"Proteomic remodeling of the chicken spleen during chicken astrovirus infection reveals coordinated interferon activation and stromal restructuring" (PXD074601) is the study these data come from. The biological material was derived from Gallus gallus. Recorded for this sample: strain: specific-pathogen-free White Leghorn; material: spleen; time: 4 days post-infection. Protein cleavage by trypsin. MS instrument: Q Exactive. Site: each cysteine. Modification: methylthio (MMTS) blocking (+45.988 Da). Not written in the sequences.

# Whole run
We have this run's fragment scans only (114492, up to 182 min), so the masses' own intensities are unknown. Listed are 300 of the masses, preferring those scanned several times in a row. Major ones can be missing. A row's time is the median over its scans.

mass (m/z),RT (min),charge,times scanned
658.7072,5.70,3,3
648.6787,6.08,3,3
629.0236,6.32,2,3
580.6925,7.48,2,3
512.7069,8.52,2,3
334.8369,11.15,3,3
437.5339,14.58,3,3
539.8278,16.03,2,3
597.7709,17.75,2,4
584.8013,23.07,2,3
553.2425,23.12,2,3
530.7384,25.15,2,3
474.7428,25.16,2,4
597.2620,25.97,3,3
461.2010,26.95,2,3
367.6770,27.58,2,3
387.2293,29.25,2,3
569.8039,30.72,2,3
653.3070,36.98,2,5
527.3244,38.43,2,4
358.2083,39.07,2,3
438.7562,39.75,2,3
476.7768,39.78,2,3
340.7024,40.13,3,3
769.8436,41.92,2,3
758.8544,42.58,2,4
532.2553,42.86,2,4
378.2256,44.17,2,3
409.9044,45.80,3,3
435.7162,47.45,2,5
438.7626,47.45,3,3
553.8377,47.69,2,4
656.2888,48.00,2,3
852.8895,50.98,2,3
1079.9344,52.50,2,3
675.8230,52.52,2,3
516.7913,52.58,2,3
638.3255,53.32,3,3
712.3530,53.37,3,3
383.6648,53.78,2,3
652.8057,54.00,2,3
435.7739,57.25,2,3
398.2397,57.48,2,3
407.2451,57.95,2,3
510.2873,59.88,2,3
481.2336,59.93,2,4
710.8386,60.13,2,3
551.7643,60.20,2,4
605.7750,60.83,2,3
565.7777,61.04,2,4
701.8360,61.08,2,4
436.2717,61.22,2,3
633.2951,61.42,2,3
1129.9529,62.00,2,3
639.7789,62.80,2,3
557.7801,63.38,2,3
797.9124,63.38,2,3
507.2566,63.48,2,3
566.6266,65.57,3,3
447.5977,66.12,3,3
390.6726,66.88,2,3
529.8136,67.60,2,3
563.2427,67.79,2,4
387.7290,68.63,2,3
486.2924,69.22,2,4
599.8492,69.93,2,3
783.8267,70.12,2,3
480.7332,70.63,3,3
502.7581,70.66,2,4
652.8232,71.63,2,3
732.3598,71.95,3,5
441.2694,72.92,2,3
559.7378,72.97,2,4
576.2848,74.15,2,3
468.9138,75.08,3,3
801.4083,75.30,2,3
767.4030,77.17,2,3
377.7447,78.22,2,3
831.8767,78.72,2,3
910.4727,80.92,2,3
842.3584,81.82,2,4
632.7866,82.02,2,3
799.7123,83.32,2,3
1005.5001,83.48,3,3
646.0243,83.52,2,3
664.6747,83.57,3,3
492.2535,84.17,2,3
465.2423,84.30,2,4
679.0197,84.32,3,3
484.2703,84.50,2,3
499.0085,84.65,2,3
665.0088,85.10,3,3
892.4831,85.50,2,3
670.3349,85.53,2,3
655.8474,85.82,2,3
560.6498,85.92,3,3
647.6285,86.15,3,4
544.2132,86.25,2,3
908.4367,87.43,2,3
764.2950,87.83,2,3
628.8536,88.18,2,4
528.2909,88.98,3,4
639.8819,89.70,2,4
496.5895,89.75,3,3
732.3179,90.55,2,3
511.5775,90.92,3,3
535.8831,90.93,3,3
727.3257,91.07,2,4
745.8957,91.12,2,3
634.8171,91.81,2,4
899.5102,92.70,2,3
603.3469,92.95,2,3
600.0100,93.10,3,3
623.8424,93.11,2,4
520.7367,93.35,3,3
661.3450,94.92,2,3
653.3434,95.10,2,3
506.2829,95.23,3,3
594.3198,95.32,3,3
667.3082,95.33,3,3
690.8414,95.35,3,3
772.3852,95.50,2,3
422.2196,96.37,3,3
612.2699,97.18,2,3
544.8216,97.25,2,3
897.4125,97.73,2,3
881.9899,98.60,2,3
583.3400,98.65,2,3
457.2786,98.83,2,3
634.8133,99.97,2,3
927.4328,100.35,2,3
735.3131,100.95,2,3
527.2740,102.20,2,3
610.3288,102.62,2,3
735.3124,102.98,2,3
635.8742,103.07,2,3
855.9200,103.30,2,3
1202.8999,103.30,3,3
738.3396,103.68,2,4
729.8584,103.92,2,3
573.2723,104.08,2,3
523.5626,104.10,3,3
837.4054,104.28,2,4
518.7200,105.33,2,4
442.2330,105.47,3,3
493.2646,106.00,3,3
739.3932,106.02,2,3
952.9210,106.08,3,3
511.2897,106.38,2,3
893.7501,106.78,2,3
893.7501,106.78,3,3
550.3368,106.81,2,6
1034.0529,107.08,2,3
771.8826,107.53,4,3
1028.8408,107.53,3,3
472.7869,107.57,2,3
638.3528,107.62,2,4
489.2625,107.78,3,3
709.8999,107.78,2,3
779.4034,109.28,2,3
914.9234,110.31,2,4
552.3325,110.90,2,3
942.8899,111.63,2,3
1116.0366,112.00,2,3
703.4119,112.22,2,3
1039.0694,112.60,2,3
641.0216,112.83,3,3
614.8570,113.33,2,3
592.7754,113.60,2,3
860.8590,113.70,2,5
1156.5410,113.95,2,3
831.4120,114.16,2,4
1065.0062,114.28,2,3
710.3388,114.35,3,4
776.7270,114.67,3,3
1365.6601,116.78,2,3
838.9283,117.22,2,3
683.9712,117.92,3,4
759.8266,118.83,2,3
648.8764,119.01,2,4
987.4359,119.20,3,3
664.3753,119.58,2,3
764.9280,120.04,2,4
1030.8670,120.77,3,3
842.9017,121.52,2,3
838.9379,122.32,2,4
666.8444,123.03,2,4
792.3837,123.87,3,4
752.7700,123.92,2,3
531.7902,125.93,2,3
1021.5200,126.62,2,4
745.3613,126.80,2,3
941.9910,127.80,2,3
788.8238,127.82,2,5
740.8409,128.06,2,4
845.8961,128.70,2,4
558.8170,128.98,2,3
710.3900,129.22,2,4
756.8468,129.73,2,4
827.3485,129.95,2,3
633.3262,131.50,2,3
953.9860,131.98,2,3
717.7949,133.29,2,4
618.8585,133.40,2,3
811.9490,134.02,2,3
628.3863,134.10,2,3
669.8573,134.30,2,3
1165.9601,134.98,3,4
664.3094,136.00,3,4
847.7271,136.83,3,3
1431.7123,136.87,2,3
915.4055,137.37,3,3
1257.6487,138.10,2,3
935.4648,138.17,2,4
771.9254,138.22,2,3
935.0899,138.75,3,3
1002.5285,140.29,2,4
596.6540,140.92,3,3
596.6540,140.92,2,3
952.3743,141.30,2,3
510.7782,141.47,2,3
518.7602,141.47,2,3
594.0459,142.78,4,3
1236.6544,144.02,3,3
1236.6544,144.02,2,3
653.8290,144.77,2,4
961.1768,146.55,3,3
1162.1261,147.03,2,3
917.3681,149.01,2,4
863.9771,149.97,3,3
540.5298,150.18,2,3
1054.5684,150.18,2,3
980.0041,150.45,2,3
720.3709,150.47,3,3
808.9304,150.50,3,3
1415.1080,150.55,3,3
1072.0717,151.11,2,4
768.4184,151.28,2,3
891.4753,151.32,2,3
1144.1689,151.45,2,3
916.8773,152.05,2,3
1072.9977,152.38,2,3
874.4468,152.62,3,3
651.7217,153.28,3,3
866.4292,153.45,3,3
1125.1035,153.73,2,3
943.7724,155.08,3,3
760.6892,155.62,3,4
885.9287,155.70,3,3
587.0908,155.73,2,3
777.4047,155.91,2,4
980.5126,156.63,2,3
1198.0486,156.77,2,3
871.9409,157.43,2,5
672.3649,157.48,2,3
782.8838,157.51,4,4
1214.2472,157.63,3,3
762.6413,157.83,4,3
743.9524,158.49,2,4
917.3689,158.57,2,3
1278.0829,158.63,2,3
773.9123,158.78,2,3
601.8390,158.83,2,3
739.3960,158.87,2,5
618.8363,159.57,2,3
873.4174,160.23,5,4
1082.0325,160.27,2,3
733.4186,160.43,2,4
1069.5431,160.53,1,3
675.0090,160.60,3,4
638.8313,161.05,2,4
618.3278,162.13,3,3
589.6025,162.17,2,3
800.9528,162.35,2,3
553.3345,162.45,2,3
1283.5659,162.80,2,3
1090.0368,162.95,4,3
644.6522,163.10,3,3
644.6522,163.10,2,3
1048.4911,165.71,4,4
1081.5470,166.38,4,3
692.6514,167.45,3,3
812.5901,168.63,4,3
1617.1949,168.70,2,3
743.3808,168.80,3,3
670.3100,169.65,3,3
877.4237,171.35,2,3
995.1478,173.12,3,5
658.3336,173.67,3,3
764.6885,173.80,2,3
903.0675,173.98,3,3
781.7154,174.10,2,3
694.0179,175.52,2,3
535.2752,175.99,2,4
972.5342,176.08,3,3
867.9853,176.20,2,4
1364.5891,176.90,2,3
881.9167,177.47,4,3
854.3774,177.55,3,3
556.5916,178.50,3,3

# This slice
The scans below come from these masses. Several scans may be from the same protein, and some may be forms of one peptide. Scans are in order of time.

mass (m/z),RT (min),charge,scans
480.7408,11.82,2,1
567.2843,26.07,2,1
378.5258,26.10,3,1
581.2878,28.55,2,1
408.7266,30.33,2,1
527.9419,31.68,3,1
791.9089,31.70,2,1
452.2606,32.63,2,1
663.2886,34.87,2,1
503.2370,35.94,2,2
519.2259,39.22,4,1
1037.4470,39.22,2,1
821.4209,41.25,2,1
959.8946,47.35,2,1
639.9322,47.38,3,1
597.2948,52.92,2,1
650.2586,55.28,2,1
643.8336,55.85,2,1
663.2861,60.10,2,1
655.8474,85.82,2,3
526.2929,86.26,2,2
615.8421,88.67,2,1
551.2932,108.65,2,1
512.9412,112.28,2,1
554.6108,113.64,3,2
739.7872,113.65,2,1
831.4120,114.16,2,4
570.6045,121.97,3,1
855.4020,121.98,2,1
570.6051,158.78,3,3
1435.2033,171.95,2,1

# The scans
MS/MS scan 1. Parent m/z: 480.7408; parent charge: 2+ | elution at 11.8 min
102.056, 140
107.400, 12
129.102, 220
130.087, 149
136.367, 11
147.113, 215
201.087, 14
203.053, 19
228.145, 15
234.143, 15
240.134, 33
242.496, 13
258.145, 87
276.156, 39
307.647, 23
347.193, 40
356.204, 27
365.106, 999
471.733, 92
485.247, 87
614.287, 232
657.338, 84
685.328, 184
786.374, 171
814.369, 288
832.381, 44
Likeliest peptide: RAQEEAEK 99%
Protein: Moesin (MSN, A0A1D5NYK7)
Peaks accounted for:
b7 814.369
b5 614.287
y1-H2O 129.102
y1 147.113
b6 685.328
a7 786.374
y1-NH3 130.087
imm. E 102.056
precursor-H2O++ 471.733
b4 485.247
y2-H2O 258.145
y3 347.193
y2 276.156
b3 356.204
b5++ 307.647
b2 228.145
int EA 201.087

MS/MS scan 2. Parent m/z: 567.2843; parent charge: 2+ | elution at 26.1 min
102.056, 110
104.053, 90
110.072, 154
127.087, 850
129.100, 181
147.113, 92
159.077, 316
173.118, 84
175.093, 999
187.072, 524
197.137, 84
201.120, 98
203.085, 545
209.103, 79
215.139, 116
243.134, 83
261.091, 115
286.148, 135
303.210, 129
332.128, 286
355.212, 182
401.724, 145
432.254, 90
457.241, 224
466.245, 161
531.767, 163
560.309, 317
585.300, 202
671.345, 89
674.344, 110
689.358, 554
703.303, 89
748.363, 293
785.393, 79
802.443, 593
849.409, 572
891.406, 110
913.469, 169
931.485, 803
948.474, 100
Likeliest peptide: AMELEQERK 99%
Protein: Moesin (MSN, A0A1D5NYK7)
Peaks accounted for:
y7 931.485
y6 802.443
y5 689.358
b2 203.085
b3 332.128
y7-H2O++ 457.241
y7-H2O 913.469
y8++ 531.767
y7++ 466.245
y6++ 401.724
int EL-CO 215.139
int ME 261.091
imm. E 102.056
y1 147.113
y3 432.254
imm. M 104.053
y5-H2O 671.345
int EL 243.134
Further peaks fit a co-eluting peptide: DAVTYTEHAK, charge 2, m/z 567.77; its peaks: b2 187.072, y3 355.212, y5 585.300, y6 748.363, y7 849.409, y8 948.474

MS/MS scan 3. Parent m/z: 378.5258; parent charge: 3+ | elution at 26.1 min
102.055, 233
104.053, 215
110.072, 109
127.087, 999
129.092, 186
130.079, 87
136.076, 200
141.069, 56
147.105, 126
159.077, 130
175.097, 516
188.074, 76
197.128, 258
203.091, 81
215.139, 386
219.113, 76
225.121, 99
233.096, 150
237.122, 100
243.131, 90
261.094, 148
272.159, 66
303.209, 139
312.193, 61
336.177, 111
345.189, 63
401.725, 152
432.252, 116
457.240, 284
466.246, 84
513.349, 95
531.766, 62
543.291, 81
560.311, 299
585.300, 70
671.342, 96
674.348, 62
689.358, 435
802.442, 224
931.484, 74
Same neutral mass as scan 2, at another charge and at about the same time. Recurring here: that scan's y3, y5, y6, y6++, y7, y7++ and y8++.
Likeliest peptide: AMELEQERK 99%
Protein: Moesin (MSN, A0A1D5NYK7)
Peaks accounted for:
y5 689.358
y4 560.311
y7-H2O++ 457.240
imm. E 102.055
y6 802.442
imm. M 104.053
y6++ 401.725
y3 432.252
y5-H2O++ 336.177
y5-H2O 671.342
y7++ 466.246
y4-NH3 543.291
y7 931.484
y8++ 531.766

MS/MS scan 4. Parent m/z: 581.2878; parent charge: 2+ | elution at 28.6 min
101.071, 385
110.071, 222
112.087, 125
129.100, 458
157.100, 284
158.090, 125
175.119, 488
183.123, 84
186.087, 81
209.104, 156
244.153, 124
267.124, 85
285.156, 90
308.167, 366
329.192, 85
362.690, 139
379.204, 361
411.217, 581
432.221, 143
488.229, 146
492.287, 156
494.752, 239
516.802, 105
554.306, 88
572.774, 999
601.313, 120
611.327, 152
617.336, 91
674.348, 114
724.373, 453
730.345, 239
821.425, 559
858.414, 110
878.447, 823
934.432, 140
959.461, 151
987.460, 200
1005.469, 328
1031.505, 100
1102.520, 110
Likeliest peptide: RAMELEQER 99%
Protein: Moesin (MSN, A0A1D5NYK7)
Peaks accounted for:
precursor-NH3++ 572.774
y1 175.119
imm. Q 101.071
y8 1005.469
b8 987.460
a8 959.461
b4 488.229
y3 432.221
y7 934.432
imm. R-NH3 112.087
b5 601.313
y5 674.348
b7 858.414

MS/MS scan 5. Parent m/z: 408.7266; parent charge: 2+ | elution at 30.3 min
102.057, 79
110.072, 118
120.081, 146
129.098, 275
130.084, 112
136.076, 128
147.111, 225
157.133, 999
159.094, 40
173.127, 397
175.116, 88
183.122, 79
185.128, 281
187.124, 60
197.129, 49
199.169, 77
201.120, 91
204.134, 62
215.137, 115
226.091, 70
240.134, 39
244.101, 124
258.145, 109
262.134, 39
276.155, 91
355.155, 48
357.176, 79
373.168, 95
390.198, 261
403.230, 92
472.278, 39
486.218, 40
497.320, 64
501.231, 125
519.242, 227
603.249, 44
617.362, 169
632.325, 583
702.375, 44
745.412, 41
Likeliest peptide: ALLENEK 99%
Protein: Moesin (MSN, A0A1D5NYK7)
Peaks accounted for:
a2 157.133
y5 632.325
b2 185.128
y3 390.198
y4 519.242
y1 147.111
y4-H2O 501.231
y2-H2O 258.145
y3-NH3 373.168
y2 276.155
int LEN 357.176
y6 745.412
int LENE 486.218

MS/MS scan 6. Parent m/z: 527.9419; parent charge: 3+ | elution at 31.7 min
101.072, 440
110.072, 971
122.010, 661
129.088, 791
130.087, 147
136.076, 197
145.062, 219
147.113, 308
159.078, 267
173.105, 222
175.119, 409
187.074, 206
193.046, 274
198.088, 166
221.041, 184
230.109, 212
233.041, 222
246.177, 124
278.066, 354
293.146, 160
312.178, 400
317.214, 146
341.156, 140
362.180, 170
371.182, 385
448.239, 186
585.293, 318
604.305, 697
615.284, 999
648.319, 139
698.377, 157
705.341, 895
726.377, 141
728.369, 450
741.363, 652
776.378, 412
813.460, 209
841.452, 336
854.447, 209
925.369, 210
Likeliest peptide: RTQNDIIHSENVR 90%
Protein: a variant or close relative of Moesin (MSN, A0A1D5NYK7)
Peaks accounted for:
b5 615.284
imm. H 110.072
y5 604.305
y6 741.363
b6 728.369
imm. Q 101.072
y1 175.119
y6++ 371.182
b7 841.452
y7 854.447
a7 813.460
y6-H2O++ 362.180

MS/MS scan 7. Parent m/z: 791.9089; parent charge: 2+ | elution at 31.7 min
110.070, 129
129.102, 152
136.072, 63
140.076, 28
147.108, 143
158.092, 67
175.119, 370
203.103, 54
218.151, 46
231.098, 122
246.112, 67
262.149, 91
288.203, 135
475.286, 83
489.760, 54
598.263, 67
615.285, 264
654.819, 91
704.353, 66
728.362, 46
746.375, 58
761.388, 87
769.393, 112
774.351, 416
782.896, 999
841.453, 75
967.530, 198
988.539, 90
Likeliest peptide: RTQNDIIHSENVR isolated at M+1 99%
Protein: a variant or close relative of Moesin (MSN, A0A1D5NYK7)
Peaks accounted for:
precursor-NH3++ 782.896
y1 175.119
b5 615.285
y8 967.530
imm. H 110.070
b11++ 654.819
b7 841.453
b5-NH3 598.263
y1-NH3 158.092
b12++ 704.353
b8++ 489.760

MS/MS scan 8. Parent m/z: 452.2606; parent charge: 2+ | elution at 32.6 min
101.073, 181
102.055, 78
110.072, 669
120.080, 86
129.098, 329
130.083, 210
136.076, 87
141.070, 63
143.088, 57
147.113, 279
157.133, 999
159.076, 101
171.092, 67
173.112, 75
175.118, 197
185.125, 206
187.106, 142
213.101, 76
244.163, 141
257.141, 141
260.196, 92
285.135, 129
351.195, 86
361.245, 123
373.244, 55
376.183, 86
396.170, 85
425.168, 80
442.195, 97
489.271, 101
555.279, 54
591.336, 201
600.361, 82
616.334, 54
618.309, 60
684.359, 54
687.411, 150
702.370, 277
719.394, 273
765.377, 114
Likeliest peptide: AIQTETLK 99%
Protein: Peptidyl-prolyl cis-trans isomerase D (PPID, E1BXG9)
Peaks accounted for:
a2 157.133
y1 147.113
y6-NH3 702.370
y6 719.394
y5 591.336
y3 361.245
y2 260.196
y6-H2O++ 351.195
imm. E 102.055
Further peaks fit a co-eluting peptide: HFELGGDK, charge 2, m/z 451.72; its peaks: b2 285.135, y4 376.183, y5 489.271, y6 618.309, y7 765.377

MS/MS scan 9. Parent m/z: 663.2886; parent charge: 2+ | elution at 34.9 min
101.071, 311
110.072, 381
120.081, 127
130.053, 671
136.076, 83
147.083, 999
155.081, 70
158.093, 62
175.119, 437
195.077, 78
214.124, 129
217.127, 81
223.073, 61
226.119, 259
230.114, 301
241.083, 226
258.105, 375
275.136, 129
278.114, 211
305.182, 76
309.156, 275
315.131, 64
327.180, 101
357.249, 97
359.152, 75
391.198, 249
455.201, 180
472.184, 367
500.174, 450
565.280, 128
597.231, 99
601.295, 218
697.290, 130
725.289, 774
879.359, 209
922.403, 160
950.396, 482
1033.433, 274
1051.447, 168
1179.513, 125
Likeliest peptide: VNCHPQPGATQQ 99%
Protein: P-type domain-containing protein (A0A8V0Y0A1)
Peaks accounted for:
b6 725.289
b9 950.396
b4 500.174
imm. H 110.072
y2-NH3 258.105
a4 472.184
imm. Q 101.071
int GAT 230.114
b10-H2O 1033.433
int PGA 226.119
y6 601.295
b8 879.359
b10 1051.447
a9 922.403
a6 697.290
y2 275.136
b11 1179.513
b5 597.231
y3-NH3 359.152

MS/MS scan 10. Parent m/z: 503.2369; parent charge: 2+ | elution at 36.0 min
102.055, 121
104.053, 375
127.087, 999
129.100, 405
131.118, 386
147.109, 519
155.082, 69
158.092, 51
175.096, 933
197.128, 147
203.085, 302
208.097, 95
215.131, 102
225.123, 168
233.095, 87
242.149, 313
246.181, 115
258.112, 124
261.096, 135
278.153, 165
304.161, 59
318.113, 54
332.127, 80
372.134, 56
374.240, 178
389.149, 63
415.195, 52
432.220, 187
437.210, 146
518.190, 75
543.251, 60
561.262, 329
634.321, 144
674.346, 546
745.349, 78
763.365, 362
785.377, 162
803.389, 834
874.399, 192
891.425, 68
Compared with scan 2, the neutral mass is about 128.09 Da lighter. The peaks in common include that scan's b2 and b3. Shifted by that mass: scan 2's y3 to 304.161 (y2 here), y5 to 561.262 (y4 here), y6 to 674.346 (y5 here), y7 to 803.389 (y6 here).
Likeliest peptide: AMELEQER 99%
Protein: Moesin (MSN, A0A1D5NYK7)
Peaks accounted for:
y6 803.389
y5 674.346
imm. M 104.053
y4 561.262
b2 203.085
y3 432.220
y6-H2O 785.377
imm. E 102.055
b3 332.127
y4-H2O 543.251
y2 304.161
y3-NH3 415.195
y1-NH3 158.092

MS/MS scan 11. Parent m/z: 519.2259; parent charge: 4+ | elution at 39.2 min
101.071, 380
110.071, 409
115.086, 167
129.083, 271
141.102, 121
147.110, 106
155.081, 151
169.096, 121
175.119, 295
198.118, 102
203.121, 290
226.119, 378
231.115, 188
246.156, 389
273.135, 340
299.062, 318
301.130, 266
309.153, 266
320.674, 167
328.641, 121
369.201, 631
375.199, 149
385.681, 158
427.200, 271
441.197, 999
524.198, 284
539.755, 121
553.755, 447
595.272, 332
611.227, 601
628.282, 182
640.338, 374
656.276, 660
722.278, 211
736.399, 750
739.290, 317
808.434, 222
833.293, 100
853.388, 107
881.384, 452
Likeliest peptide: RVNCHPQPGATQQSCEAR 99%
Protein: P-type domain-containing protein (A0A8V0Y0A1)
Peaks accounted for:
b7++ 441.197
b5 656.276
y5 611.227
b7 881.384
b10++ 553.755
imm. H 110.071
y2 246.156
imm. Q 101.071
int PQ 226.119
b11-H2O++ 595.272
y6 739.290
y1 175.119
y4 524.198
a5 628.282
int PG 155.081
y3 375.199
b5++ 328.641
a7 853.388

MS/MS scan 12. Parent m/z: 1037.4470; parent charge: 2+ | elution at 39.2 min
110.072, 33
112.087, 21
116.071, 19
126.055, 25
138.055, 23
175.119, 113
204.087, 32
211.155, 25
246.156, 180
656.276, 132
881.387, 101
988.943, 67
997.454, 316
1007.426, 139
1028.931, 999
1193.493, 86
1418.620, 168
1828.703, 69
Same neutral mass as scan 11, at another charge and at about the same time. Shared peaks include scan 11's b5, b7, y1 and y2.
Likeliest peptide: RVNCHPQPGATQQSCEAR 60% or none of these 40%
Protein: P-type domain-containing protein (A0A8V0Y0A1), if the peptide is right
Peaks accounted for:
precursor-NH3++ 1028.931
y2 246.156
y13 1418.620
b5 656.276
y1 175.119
b7 881.387
imm. H 110.072
imm. R-NH3 112.087

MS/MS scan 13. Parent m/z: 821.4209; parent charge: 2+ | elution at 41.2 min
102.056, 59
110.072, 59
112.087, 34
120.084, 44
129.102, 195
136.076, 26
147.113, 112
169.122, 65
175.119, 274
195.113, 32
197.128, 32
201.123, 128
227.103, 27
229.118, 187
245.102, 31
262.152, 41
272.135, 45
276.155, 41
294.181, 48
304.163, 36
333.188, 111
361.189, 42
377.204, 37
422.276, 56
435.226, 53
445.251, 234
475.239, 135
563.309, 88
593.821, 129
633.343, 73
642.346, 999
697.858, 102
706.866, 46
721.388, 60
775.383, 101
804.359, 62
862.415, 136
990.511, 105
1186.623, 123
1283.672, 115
Likeliest peptide: VEEPPVKSPDVSTEK isolated at M+1 99%
Protein: SAP domain-containing ribonucleoprotein (SARNP, A0A8V1A3K2)
Peaks accounted for:
y12++ 642.346
y1-H2O 129.102
b2 229.118
y8 862.415
y11++ 593.821
a2 201.123
y11 1186.623
y1 147.113
y9 990.511
y13-H2O++ 697.858
y7 775.383
y5 563.309
y12-H2O++ 633.343
imm. E 102.056
int PPVK 422.276
int PPV 294.181
y13++ 706.866
y2 276.155
y3 377.204
int PP 195.113
int PV 197.128
int EP 227.103

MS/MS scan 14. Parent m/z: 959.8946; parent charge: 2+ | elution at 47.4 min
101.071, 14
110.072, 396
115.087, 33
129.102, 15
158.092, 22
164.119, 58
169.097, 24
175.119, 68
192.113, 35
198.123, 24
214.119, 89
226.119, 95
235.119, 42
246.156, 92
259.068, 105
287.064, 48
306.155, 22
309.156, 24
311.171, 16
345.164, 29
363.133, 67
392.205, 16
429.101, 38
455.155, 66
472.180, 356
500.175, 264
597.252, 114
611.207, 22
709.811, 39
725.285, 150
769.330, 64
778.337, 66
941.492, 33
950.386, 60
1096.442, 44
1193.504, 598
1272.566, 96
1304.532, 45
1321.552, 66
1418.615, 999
Likeliest peptide: VNCHPQPGATQQSCEAR isolated at M+1 99%
Protein: P-type domain-containing protein (A0A8V0Y0A1)
Peaks accounted for:
y13 1418.615
y11 1193.504
imm. H 110.072
a4 472.180
b4 500.175
b6 725.285
y11++ 597.252
int CH-CO 259.068
int PQ 226.119
y2 246.156
b2 214.119
y1 175.119
y14++ 778.337
y12 1321.552
y14-H2O++ 769.330
b9 950.386
int CH 287.064
y12-NH3 1304.532
y10 1096.442
int HP 235.119
y13++ 709.811
int PQ-CO 198.123
y1-NH3 158.092
imm. Q 101.071

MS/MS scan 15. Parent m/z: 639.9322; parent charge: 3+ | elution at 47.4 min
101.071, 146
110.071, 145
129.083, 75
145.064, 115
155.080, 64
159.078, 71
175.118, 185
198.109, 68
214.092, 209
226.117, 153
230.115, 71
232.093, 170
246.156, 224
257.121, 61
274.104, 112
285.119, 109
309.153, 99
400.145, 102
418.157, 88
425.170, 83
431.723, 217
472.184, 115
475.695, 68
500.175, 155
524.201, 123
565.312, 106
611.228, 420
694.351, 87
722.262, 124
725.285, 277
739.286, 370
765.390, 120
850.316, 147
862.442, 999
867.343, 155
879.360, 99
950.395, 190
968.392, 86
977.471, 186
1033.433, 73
Compared with scan 11, this peptide measures about 156.10 Da lighter. Recurring here: scan 11's y1, y2, y4, y5 and y6. Moved by the same mass: scan 11's b5 to 500.175 (b4 here), b7 to 725.285 (b6 here).
Likeliest peptide: VNCHPQPGATQQSCEAR 99%
Protein: P-type domain-containing protein (A0A8V0Y0A1)
Peaks accounted for:
y5 611.228
y6 739.286
b6 725.285
y2 246.156
b9 950.395
y1 175.118
b4 500.175
y7 867.343
int PQ 226.117
y7-NH3 850.316
imm. Q 101.071
imm. H 110.071
y6-NH3 722.262
y4 524.201
b8 879.360
y8 968.392
y7-H2O++ 425.170
b10-H2O 1033.433
int TQ 230.115
int PG 155.080

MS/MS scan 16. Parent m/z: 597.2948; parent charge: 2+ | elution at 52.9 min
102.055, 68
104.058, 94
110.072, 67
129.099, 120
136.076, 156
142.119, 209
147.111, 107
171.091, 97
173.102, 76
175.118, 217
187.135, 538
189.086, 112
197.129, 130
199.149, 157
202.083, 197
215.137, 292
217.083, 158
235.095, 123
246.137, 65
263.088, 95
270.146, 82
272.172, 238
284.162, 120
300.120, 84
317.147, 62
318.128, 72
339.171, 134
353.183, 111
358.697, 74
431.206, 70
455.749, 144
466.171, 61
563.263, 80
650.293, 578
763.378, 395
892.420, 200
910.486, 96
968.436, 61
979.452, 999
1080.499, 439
Likeliest peptide: ITSEISQMER 99%
Protein: SAP domain-containing ribonucleoprotein (SARNP, A0A8V1A3K2)
Peaks accounted for:
y8 979.452
y5 650.293
y9 1080.499
y6 763.378
b2 215.137
y1 175.118
y7 892.420
int SE 217.083
b2-H2O 197.129
b3-H2O 284.162
int TS 189.086
int TSE-H2O 300.120
y4 563.263
int TSE 318.128
imm. E 102.055

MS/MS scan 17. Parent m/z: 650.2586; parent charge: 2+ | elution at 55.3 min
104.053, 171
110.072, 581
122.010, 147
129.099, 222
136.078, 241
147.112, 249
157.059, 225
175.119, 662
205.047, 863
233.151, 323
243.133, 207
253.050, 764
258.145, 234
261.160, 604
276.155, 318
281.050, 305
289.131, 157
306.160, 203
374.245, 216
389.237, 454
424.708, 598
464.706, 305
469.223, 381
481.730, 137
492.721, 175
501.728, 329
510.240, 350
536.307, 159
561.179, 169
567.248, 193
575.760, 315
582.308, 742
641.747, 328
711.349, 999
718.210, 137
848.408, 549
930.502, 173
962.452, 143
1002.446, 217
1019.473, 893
Likeliest peptide: CMGNHELYMR 99%
Protein: Moesin (MSN, A0A1D5NYK7)
Peaks accounted for:
y5 711.349
y8 1019.473
a2 253.050
y4 582.308
y1 175.119
y6++ 424.708
imm. H 110.072
y6 848.408
y3 469.223
y8++ 510.240
y8-NH3++ 501.728
precursor-NH3++ 641.747
y9++ 575.760
imm. Y 136.078
y8-NH3 1002.446
int EL 243.133
y2 306.160
y9-NH3++ 567.248
imm. M 104.053
y2-NH3 289.131
a1 122.010
y7 962.452
y7++ 481.730
b6 718.210

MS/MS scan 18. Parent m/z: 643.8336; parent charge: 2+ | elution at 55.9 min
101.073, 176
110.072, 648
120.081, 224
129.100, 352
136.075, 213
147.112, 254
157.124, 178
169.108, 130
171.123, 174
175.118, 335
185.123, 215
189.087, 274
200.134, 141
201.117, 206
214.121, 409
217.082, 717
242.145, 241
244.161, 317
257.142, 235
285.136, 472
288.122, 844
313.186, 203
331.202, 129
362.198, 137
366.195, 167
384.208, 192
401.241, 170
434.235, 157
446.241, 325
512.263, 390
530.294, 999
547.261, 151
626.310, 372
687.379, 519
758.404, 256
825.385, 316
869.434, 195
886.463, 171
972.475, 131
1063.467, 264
Likeliest peptide: SEALQIDPANTK 99%
Protein: Peptidyl-prolyl cis-trans isomerase D (PPID, E1BXG9)
Peaks accounted for:
y5 530.294
b3 288.122
b2 217.082
a2 189.087
y7 758.404
y1 147.112
int ALQ 313.186
y8-NH3 869.434
y8 886.463

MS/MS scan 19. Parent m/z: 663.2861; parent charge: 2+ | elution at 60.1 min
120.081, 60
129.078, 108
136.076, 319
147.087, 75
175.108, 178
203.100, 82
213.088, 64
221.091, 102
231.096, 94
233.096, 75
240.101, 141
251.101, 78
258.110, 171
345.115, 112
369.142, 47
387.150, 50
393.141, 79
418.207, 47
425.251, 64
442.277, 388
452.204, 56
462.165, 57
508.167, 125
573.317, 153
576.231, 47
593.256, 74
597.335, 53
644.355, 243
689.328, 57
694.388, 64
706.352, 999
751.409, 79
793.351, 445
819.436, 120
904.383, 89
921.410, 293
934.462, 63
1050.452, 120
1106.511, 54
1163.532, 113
Likeliest peptide: SSTEQCAMPVAR 99%
Protein: P-type domain-containing protein (A0A8V0Y0A1)
Peaks accounted for:
y7 793.351
y4 442.277
y8 921.410
y6 644.355
b3-H2O 258.110
y5 573.317
y9 1050.452
y8-NH3 904.383
y4-NH3 425.251
b4-H2O 387.150

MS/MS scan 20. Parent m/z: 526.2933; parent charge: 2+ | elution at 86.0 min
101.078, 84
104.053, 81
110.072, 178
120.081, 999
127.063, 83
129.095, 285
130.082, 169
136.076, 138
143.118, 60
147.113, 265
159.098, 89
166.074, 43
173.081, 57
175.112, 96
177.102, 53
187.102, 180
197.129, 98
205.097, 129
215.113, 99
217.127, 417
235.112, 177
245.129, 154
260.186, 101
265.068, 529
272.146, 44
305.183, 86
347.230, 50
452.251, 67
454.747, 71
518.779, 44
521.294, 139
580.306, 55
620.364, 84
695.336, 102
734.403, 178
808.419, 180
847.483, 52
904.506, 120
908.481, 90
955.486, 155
Likeliest peptide: FGLNVSSLSK 99%
Protein: SAP domain-containing ribonucleoprotein (SARNP, A0A8V1A3K2)
Peaks accounted for:
imm. F 120.081
y1 147.113
y7 734.403
y5 521.294
b2 205.097
y9 904.506
y6 620.364
a2 177.102
y8 847.483
y3 347.230

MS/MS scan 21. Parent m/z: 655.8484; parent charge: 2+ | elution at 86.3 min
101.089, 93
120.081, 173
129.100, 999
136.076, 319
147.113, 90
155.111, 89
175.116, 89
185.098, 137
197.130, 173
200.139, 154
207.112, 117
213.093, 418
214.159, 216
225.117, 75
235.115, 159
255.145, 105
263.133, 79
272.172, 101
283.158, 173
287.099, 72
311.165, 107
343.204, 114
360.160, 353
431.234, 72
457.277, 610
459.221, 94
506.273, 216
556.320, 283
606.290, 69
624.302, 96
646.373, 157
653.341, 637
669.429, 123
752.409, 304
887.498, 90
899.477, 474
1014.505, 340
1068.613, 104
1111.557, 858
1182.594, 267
Likeliest peptide: KAPDFVFYAPR 99%
Protein: Moesin (MSN, A0A1D5NYK7)
Peaks accounted for:
y9 1111.557
y5 653.341
y7 899.477
y8 1014.505
imm. Y 136.076
y6 752.409
y10 1182.594
y4 506.273
imm. F 120.081
b2 200.139
y2-NH3 255.145
y2 272.172
int PDFV 459.221
int PDFVF 606.290

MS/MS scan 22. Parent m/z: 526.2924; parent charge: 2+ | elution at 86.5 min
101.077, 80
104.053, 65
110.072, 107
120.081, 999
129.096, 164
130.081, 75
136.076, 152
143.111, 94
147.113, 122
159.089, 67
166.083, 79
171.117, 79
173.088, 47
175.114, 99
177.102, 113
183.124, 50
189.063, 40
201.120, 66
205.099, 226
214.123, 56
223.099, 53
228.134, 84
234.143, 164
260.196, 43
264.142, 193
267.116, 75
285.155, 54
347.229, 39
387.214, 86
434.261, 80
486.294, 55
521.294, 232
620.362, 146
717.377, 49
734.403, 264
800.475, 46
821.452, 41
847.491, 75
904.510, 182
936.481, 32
Same precursor as scan 20. The peaks in common include that scan's b2, y1, y3, y5, y6, y7, y8 and y9.
Likeliest peptide: FGLNVSSLSK 99%
Protein: SAP domain-containing ribonucleoprotein (SARNP, A0A8V1A3K2)
Peaks accounted for:
imm. F 120.081
y7 734.403
y5 521.294
b2 205.099
y9 904.510
y2 234.143
y6 620.362
y1 147.113
a2 177.102
int LN 228.134
y4 434.261
y8 847.491
int GLN 285.155
y7-NH3 717.377
y3 347.229

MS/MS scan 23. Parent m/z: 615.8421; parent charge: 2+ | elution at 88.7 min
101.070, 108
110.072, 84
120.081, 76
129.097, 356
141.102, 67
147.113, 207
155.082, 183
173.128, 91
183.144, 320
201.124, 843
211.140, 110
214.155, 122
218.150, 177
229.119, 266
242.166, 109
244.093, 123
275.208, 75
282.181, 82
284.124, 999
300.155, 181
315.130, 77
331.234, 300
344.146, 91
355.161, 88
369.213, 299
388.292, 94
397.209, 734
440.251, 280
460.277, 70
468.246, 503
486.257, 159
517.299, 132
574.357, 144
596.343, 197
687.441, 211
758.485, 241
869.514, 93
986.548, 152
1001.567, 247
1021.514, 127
Likeliest peptide: DLDQALADLKK isolated at M+1 99%
Protein: Peptidyl-prolyl cis-trans isomerase D (PPID, E1BXG9)
Peaks accounted for:
a2 201.124
b2 229.119
y9 1001.567
y7 758.485
y6 687.441
y1 147.113
int LAD 300.155
y5 574.357
imm. Q 101.070
y3 388.292
y8-NH3 869.514
b3 344.146
int DQA 315.130
y2 275.208

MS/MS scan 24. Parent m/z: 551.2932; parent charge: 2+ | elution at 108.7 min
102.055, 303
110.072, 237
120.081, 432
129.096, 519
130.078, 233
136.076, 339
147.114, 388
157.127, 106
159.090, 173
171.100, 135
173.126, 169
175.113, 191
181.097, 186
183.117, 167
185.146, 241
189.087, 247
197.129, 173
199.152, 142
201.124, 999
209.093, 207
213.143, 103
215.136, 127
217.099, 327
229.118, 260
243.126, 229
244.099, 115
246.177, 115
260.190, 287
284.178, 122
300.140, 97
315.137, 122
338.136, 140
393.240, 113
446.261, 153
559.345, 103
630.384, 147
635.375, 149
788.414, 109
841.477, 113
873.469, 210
Likeliest peptide: DLDQALADLK 99%
Protein: Peptidyl-prolyl cis-trans isomerase D (PPID, E1BXG9)
Peaks accounted for:
a2 201.124
y1 147.114
b2 229.118
y8 873.469
y4 446.261
y6 630.384
y5 559.345

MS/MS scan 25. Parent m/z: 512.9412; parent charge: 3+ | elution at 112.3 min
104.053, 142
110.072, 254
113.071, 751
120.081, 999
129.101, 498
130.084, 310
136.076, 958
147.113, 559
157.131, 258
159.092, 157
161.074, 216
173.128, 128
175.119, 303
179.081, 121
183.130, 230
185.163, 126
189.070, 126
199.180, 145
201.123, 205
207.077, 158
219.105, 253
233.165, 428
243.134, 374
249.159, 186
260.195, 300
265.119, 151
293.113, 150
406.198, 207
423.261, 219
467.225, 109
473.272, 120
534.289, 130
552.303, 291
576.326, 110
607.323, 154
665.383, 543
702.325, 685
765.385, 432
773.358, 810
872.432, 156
Likeliest peptide: GMIREDAVLEYLK 99%
Protein: Moesin (MSN, A0A1D5NYK7)
Peaks accounted for:
imm. Y 136.076
b7 773.358
b6 702.325
y1 147.113
y5 665.383
y1-H2O 129.101
int LE 243.134
y1-NH3 130.084
y2 260.195
y4 552.303
y3 423.261
a2 161.074
int LEY 406.198
b8 872.432
int EY-CO 265.119
int EY 293.113
imm. M 104.053
y4-H2O 534.289
b2 189.070

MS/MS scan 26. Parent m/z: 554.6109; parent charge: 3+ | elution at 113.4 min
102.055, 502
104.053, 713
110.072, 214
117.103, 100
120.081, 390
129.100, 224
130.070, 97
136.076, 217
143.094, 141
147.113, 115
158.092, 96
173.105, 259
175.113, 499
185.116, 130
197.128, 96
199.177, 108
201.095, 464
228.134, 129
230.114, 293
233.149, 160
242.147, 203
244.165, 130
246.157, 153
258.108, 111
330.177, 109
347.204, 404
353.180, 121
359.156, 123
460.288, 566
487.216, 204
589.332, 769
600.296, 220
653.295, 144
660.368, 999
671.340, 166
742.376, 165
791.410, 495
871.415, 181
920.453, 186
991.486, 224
Likeliest peptide: TQEQLAAEMAELTAR 99%
Protein: Moesin (MSN, A0A1D5NYK7)
Peaks accounted for:
y6 660.368
y5 589.332
imm. M 104.053
y4 460.288
imm. E 102.055
y7 791.410
y3 347.204
b2 230.114
y9 991.486
b5 600.296
b4 487.216
y8 920.453
b8 871.415
b6 671.340
b7 742.376
y2 246.157
b3 359.156
int QE 258.108
y3-NH3 330.177
y1-NH3 158.092

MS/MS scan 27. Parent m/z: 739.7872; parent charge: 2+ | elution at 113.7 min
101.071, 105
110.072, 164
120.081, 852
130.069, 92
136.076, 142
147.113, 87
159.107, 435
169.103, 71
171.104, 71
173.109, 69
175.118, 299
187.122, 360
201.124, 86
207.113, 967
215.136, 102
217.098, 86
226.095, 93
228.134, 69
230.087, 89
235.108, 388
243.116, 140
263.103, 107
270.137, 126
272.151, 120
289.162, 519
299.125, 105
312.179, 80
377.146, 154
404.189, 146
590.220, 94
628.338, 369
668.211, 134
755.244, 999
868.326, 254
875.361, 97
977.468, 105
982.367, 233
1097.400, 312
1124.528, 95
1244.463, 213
Likeliest peptide: SFFDNISCDDNR 99%
Protein: LSM14A, mRNA processing body assembly factor (LSM14A, A0A8V0Y0U5)
Peaks accounted for:
y6 755.244
a2 207.113
imm. F 120.081
y2 289.162
b2 235.108
y9 1097.400
y1 175.118
y7 868.326
y8 982.367
y10 1244.463
int FDN 377.146
y3 404.189
y5 668.211
int FD 263.103
b2-H2O 217.098
int IS 201.124
int NI 228.134

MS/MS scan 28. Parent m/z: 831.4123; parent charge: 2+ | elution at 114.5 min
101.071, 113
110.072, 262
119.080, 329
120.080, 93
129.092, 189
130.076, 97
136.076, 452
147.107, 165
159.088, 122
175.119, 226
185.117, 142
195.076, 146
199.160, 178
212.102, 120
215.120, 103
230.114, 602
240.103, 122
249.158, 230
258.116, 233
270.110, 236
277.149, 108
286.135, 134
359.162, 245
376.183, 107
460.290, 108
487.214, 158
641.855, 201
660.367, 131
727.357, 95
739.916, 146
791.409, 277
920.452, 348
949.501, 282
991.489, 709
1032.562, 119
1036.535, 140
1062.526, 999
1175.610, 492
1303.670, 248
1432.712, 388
Same neutral mass as scan 26, at another charge. Recurring here: that scan's b2, b4, y4, y6, y7, y8 and y9.
Likeliest peptide: TQEQLAAEMAELTAR 99%
Protein: Moesin (MSN, A0A1D5NYK7)
Peaks accounted for:
y10 1062.526
y9 991.489
b2 230.114
y11 1175.610
y13 1432.712
y8 920.452
y7 791.409
y12 1303.670
y1 175.119
b4 487.214
y6 660.367
b2-H2O 212.102
imm. Q 101.071
y4 460.290

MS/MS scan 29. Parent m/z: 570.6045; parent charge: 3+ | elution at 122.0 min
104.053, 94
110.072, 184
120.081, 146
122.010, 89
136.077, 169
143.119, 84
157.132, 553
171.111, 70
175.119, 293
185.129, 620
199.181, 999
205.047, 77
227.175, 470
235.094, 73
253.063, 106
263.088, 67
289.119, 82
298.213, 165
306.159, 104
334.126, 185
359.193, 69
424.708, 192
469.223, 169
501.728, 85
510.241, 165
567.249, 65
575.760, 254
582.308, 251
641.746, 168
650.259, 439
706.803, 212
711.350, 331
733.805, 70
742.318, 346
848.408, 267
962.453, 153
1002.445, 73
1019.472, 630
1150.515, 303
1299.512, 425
Compared with scan 17, this peptide measures about 410.29 Da heavier. Recurring here: that scan's y4, y5, y6, y6++, y7, y8, y8++ and y9++.
Likeliest peptide: ILALCMGNHELYMR 99%
Protein: Moesin (MSN, A0A1D5NYK7)
Peaks accounted for:
a2 199.181
y8 1019.472
int LA 185.129
int LA-CO 157.132
b2 227.175
y10++ 650.259
y10 1299.512
y12++ 742.318
y5 711.350
y9 1150.515
y1 175.119
y6 848.408
y9++ 575.760
y4 582.308
y11++ 706.803
y6++ 424.708
int ALC 334.126
imm. H 110.072
imm. Y 136.077
y3 469.223
y10-NH3++ 641.746
b3 298.213
y8++ 510.241
y7 962.453
y2 306.159
imm. M 104.053
y8-NH3++ 501.728
int LC-CO 235.094
y8-NH3 1002.445
y12-NH3++ 733.805
int LC 263.088
y9-NH3++ 567.249

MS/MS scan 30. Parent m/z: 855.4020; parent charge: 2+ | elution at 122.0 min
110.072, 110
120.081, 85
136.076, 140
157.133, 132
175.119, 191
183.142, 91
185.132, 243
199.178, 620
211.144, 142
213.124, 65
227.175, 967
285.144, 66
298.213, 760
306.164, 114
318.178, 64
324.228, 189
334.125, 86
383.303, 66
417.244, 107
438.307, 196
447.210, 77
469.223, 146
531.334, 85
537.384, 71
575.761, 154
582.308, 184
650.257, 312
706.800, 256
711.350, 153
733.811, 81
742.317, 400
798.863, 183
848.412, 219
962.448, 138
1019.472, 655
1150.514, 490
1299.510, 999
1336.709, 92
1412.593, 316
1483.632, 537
The same neutral mass as scan 29, at another charge and at about the same time. Recurring here: scan 29's y7, y8, y9, y9++, y10, y10++, y11++ and y12++.
Likeliest peptide: ILALCMGNHELYMR 99%
Protein: Moesin (MSN, A0A1D5NYK7)
Peaks accounted for:
y10 1299.510
b2 227.175
b3 298.213
y8 1019.472
a2 199.178
y12 1483.632
y9 1150.514
y12++ 742.317
y11 1412.593
y10++ 650.257
y11++ 706.800
y6 848.412
y1 175.119
y4 582.308
y13++ 798.863
y9++ 575.761
y5 711.350
y3 469.223
imm. Y 136.076
y7 962.448
imm. H 110.072
int ALC 334.125
y12-NH3++ 733.811
int LALC 447.210

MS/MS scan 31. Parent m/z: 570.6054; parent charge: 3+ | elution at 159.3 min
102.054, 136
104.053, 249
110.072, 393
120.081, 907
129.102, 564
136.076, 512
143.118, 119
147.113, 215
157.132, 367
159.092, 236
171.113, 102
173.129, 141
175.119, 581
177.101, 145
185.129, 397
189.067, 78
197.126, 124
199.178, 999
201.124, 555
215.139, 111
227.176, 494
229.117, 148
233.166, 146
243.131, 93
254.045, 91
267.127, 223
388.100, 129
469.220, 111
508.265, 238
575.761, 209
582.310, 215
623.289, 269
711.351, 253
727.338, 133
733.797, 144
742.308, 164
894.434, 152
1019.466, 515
Same precursor as scan 29, but 37 min later. Recurring here: scan 29's b2, y1, y3, y4, y5, y8, y9++ and y12++.
Likeliest peptide: ILALCMGNHELYMR 99%
Protein: Moesin (MSN, A0A1D5NYK7)
Peaks accounted for:
a2 199.178
y1 175.119
y8 1019.466
imm. Y 136.076
b2 227.176
int LA 185.129
imm. H 110.072
y5 711.351
imm. M 104.053
y4 582.310
y9++ 575.761
y12++ 742.308
y12-NH3++ 733.797
imm. E 102.054
y3 469.220

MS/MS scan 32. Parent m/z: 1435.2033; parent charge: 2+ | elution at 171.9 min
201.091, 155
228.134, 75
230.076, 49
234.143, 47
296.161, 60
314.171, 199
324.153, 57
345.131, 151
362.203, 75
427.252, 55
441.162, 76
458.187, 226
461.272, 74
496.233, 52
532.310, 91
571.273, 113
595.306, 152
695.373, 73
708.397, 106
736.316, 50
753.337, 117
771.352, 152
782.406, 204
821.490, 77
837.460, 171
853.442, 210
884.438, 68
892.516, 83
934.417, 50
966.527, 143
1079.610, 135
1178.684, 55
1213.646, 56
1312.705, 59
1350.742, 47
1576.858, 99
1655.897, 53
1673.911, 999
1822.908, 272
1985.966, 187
Likeliest peptide: EAILNDDIYCPPETAVLLASYAVQSK 99%
Protein: Moesin (MSN, A0A1D5NYK7)
Peaks accounted for:
y16 1673.911
y17 1822.908
int LNDD 458.187
y8 853.442
y7 782.406
b3 314.171
y18 1985.966
y16++ 837.460
b7 771.352
int PPETAV 595.306
y9 966.527
y10 1079.610
b7-H2O 753.337
y15 1576.858
y5 532.310
y3 362.203
int LN 228.134
y4 461.272
y6 695.373
b8 884.438
b3-H2O 296.161
int PPE 324.153
b4 427.252
y11 1178.684
y16-H2O 1655.897
int ND 230.076
y2 234.143

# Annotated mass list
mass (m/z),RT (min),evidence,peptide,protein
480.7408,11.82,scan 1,RAQEEAEK,MSN
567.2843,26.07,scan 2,AMELEQERK,MSN
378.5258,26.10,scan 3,AMELEQERK,MSN
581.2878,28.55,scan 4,RAMELEQER,MSN
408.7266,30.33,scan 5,ALLENEK,MSN
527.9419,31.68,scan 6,RTQNDIIHSENVR,a variant or close relative of MSN
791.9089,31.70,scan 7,RTQNDIIHSENVR isolated at M+1,a variant or close relative of MSN
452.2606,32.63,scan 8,AIQTETLK,PPID
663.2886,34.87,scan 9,VNCHPQPGATQQ,P-type domain-containing protein (A0A8V0Y0A1)
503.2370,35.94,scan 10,AMELEQER,MSN
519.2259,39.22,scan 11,RVNCHPQPGATQQSCEAR,P-type domain-containing protein (A0A8V0Y0A1)
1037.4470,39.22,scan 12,RVNCHPQPGATQQSCEAR (uncertain),"P-type domain-containing protein (A0A8V0Y0A1), if the peptide is right"
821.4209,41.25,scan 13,VEEPPVKSPDVSTEK isolated at M+1,SARNP
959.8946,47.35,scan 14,VNCHPQPGATQQSCEAR isolated at M+1,P-type domain-containing protein (A0A8V0Y0A1)
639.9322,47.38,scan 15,VNCHPQPGATQQSCEAR,P-type domain-containing protein (A0A8V0Y0A1)
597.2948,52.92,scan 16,ITSEISQMER,SARNP
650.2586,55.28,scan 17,CMGNHELYMR,MSN
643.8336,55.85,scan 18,SEALQIDPANTK,PPID
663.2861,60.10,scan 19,SSTEQCAMPVAR,P-type domain-containing protein (A0A8V0Y0A1)
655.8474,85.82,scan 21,KAPDFVFYAPR,MSN
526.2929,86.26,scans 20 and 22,FGLNVSSLSK,SARNP
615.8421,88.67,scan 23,DLDQALADLKK isolated at M+1,PPID
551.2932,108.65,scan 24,DLDQALADLK,PPID
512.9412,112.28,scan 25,GMIREDAVLEYLK,MSN
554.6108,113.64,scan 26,TQEQLAAEMAELTAR,MSN
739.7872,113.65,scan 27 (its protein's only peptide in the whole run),SFFDNISCDDNR,LSM14A (rests on one peptide)
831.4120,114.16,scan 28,TQEQLAAEMAELTAR,MSN
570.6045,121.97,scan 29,ILALCMGNHELYMR,MSN
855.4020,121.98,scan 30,ILALCMGNHELYMR,MSN
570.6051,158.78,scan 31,ILALCMGNHELYMR,MSN
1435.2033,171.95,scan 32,EAILNDDIYCPPETAVLLASYAVQSK,MSN

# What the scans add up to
- Scans 1, 2, 3, 4, 5, 6, 7, 10, 17, 21, 25, 26, 28, 29, 30, 31 and 32: 12 peptides of Moesin (MSN, A0A1D5NYK7) or of its close relatives.
- Scans 8, 18, 23 and 24: 4 peptides of Peptidyl-prolyl cis-trans isomerase D (PPID, E1BXG9). These scans cover residues 297-308, 322-332 and 342-349 of its 370 residues.
- Scans 9, 11, 14, 15 and 19: 4 peptides of P-type domain-containing protein (A0A8V0Y0A1). These scans cover residues 25-54 of its 93 residues. Scan 12 may belong here too.
- Scans 13, 16, 20 and 22: 3 peptides of SAP domain-containing ribonucleoprotein (SARNP, A0A8V1A3K2). These scans cover residues 74-88, 93-102 and 151-160 of its 245 residues.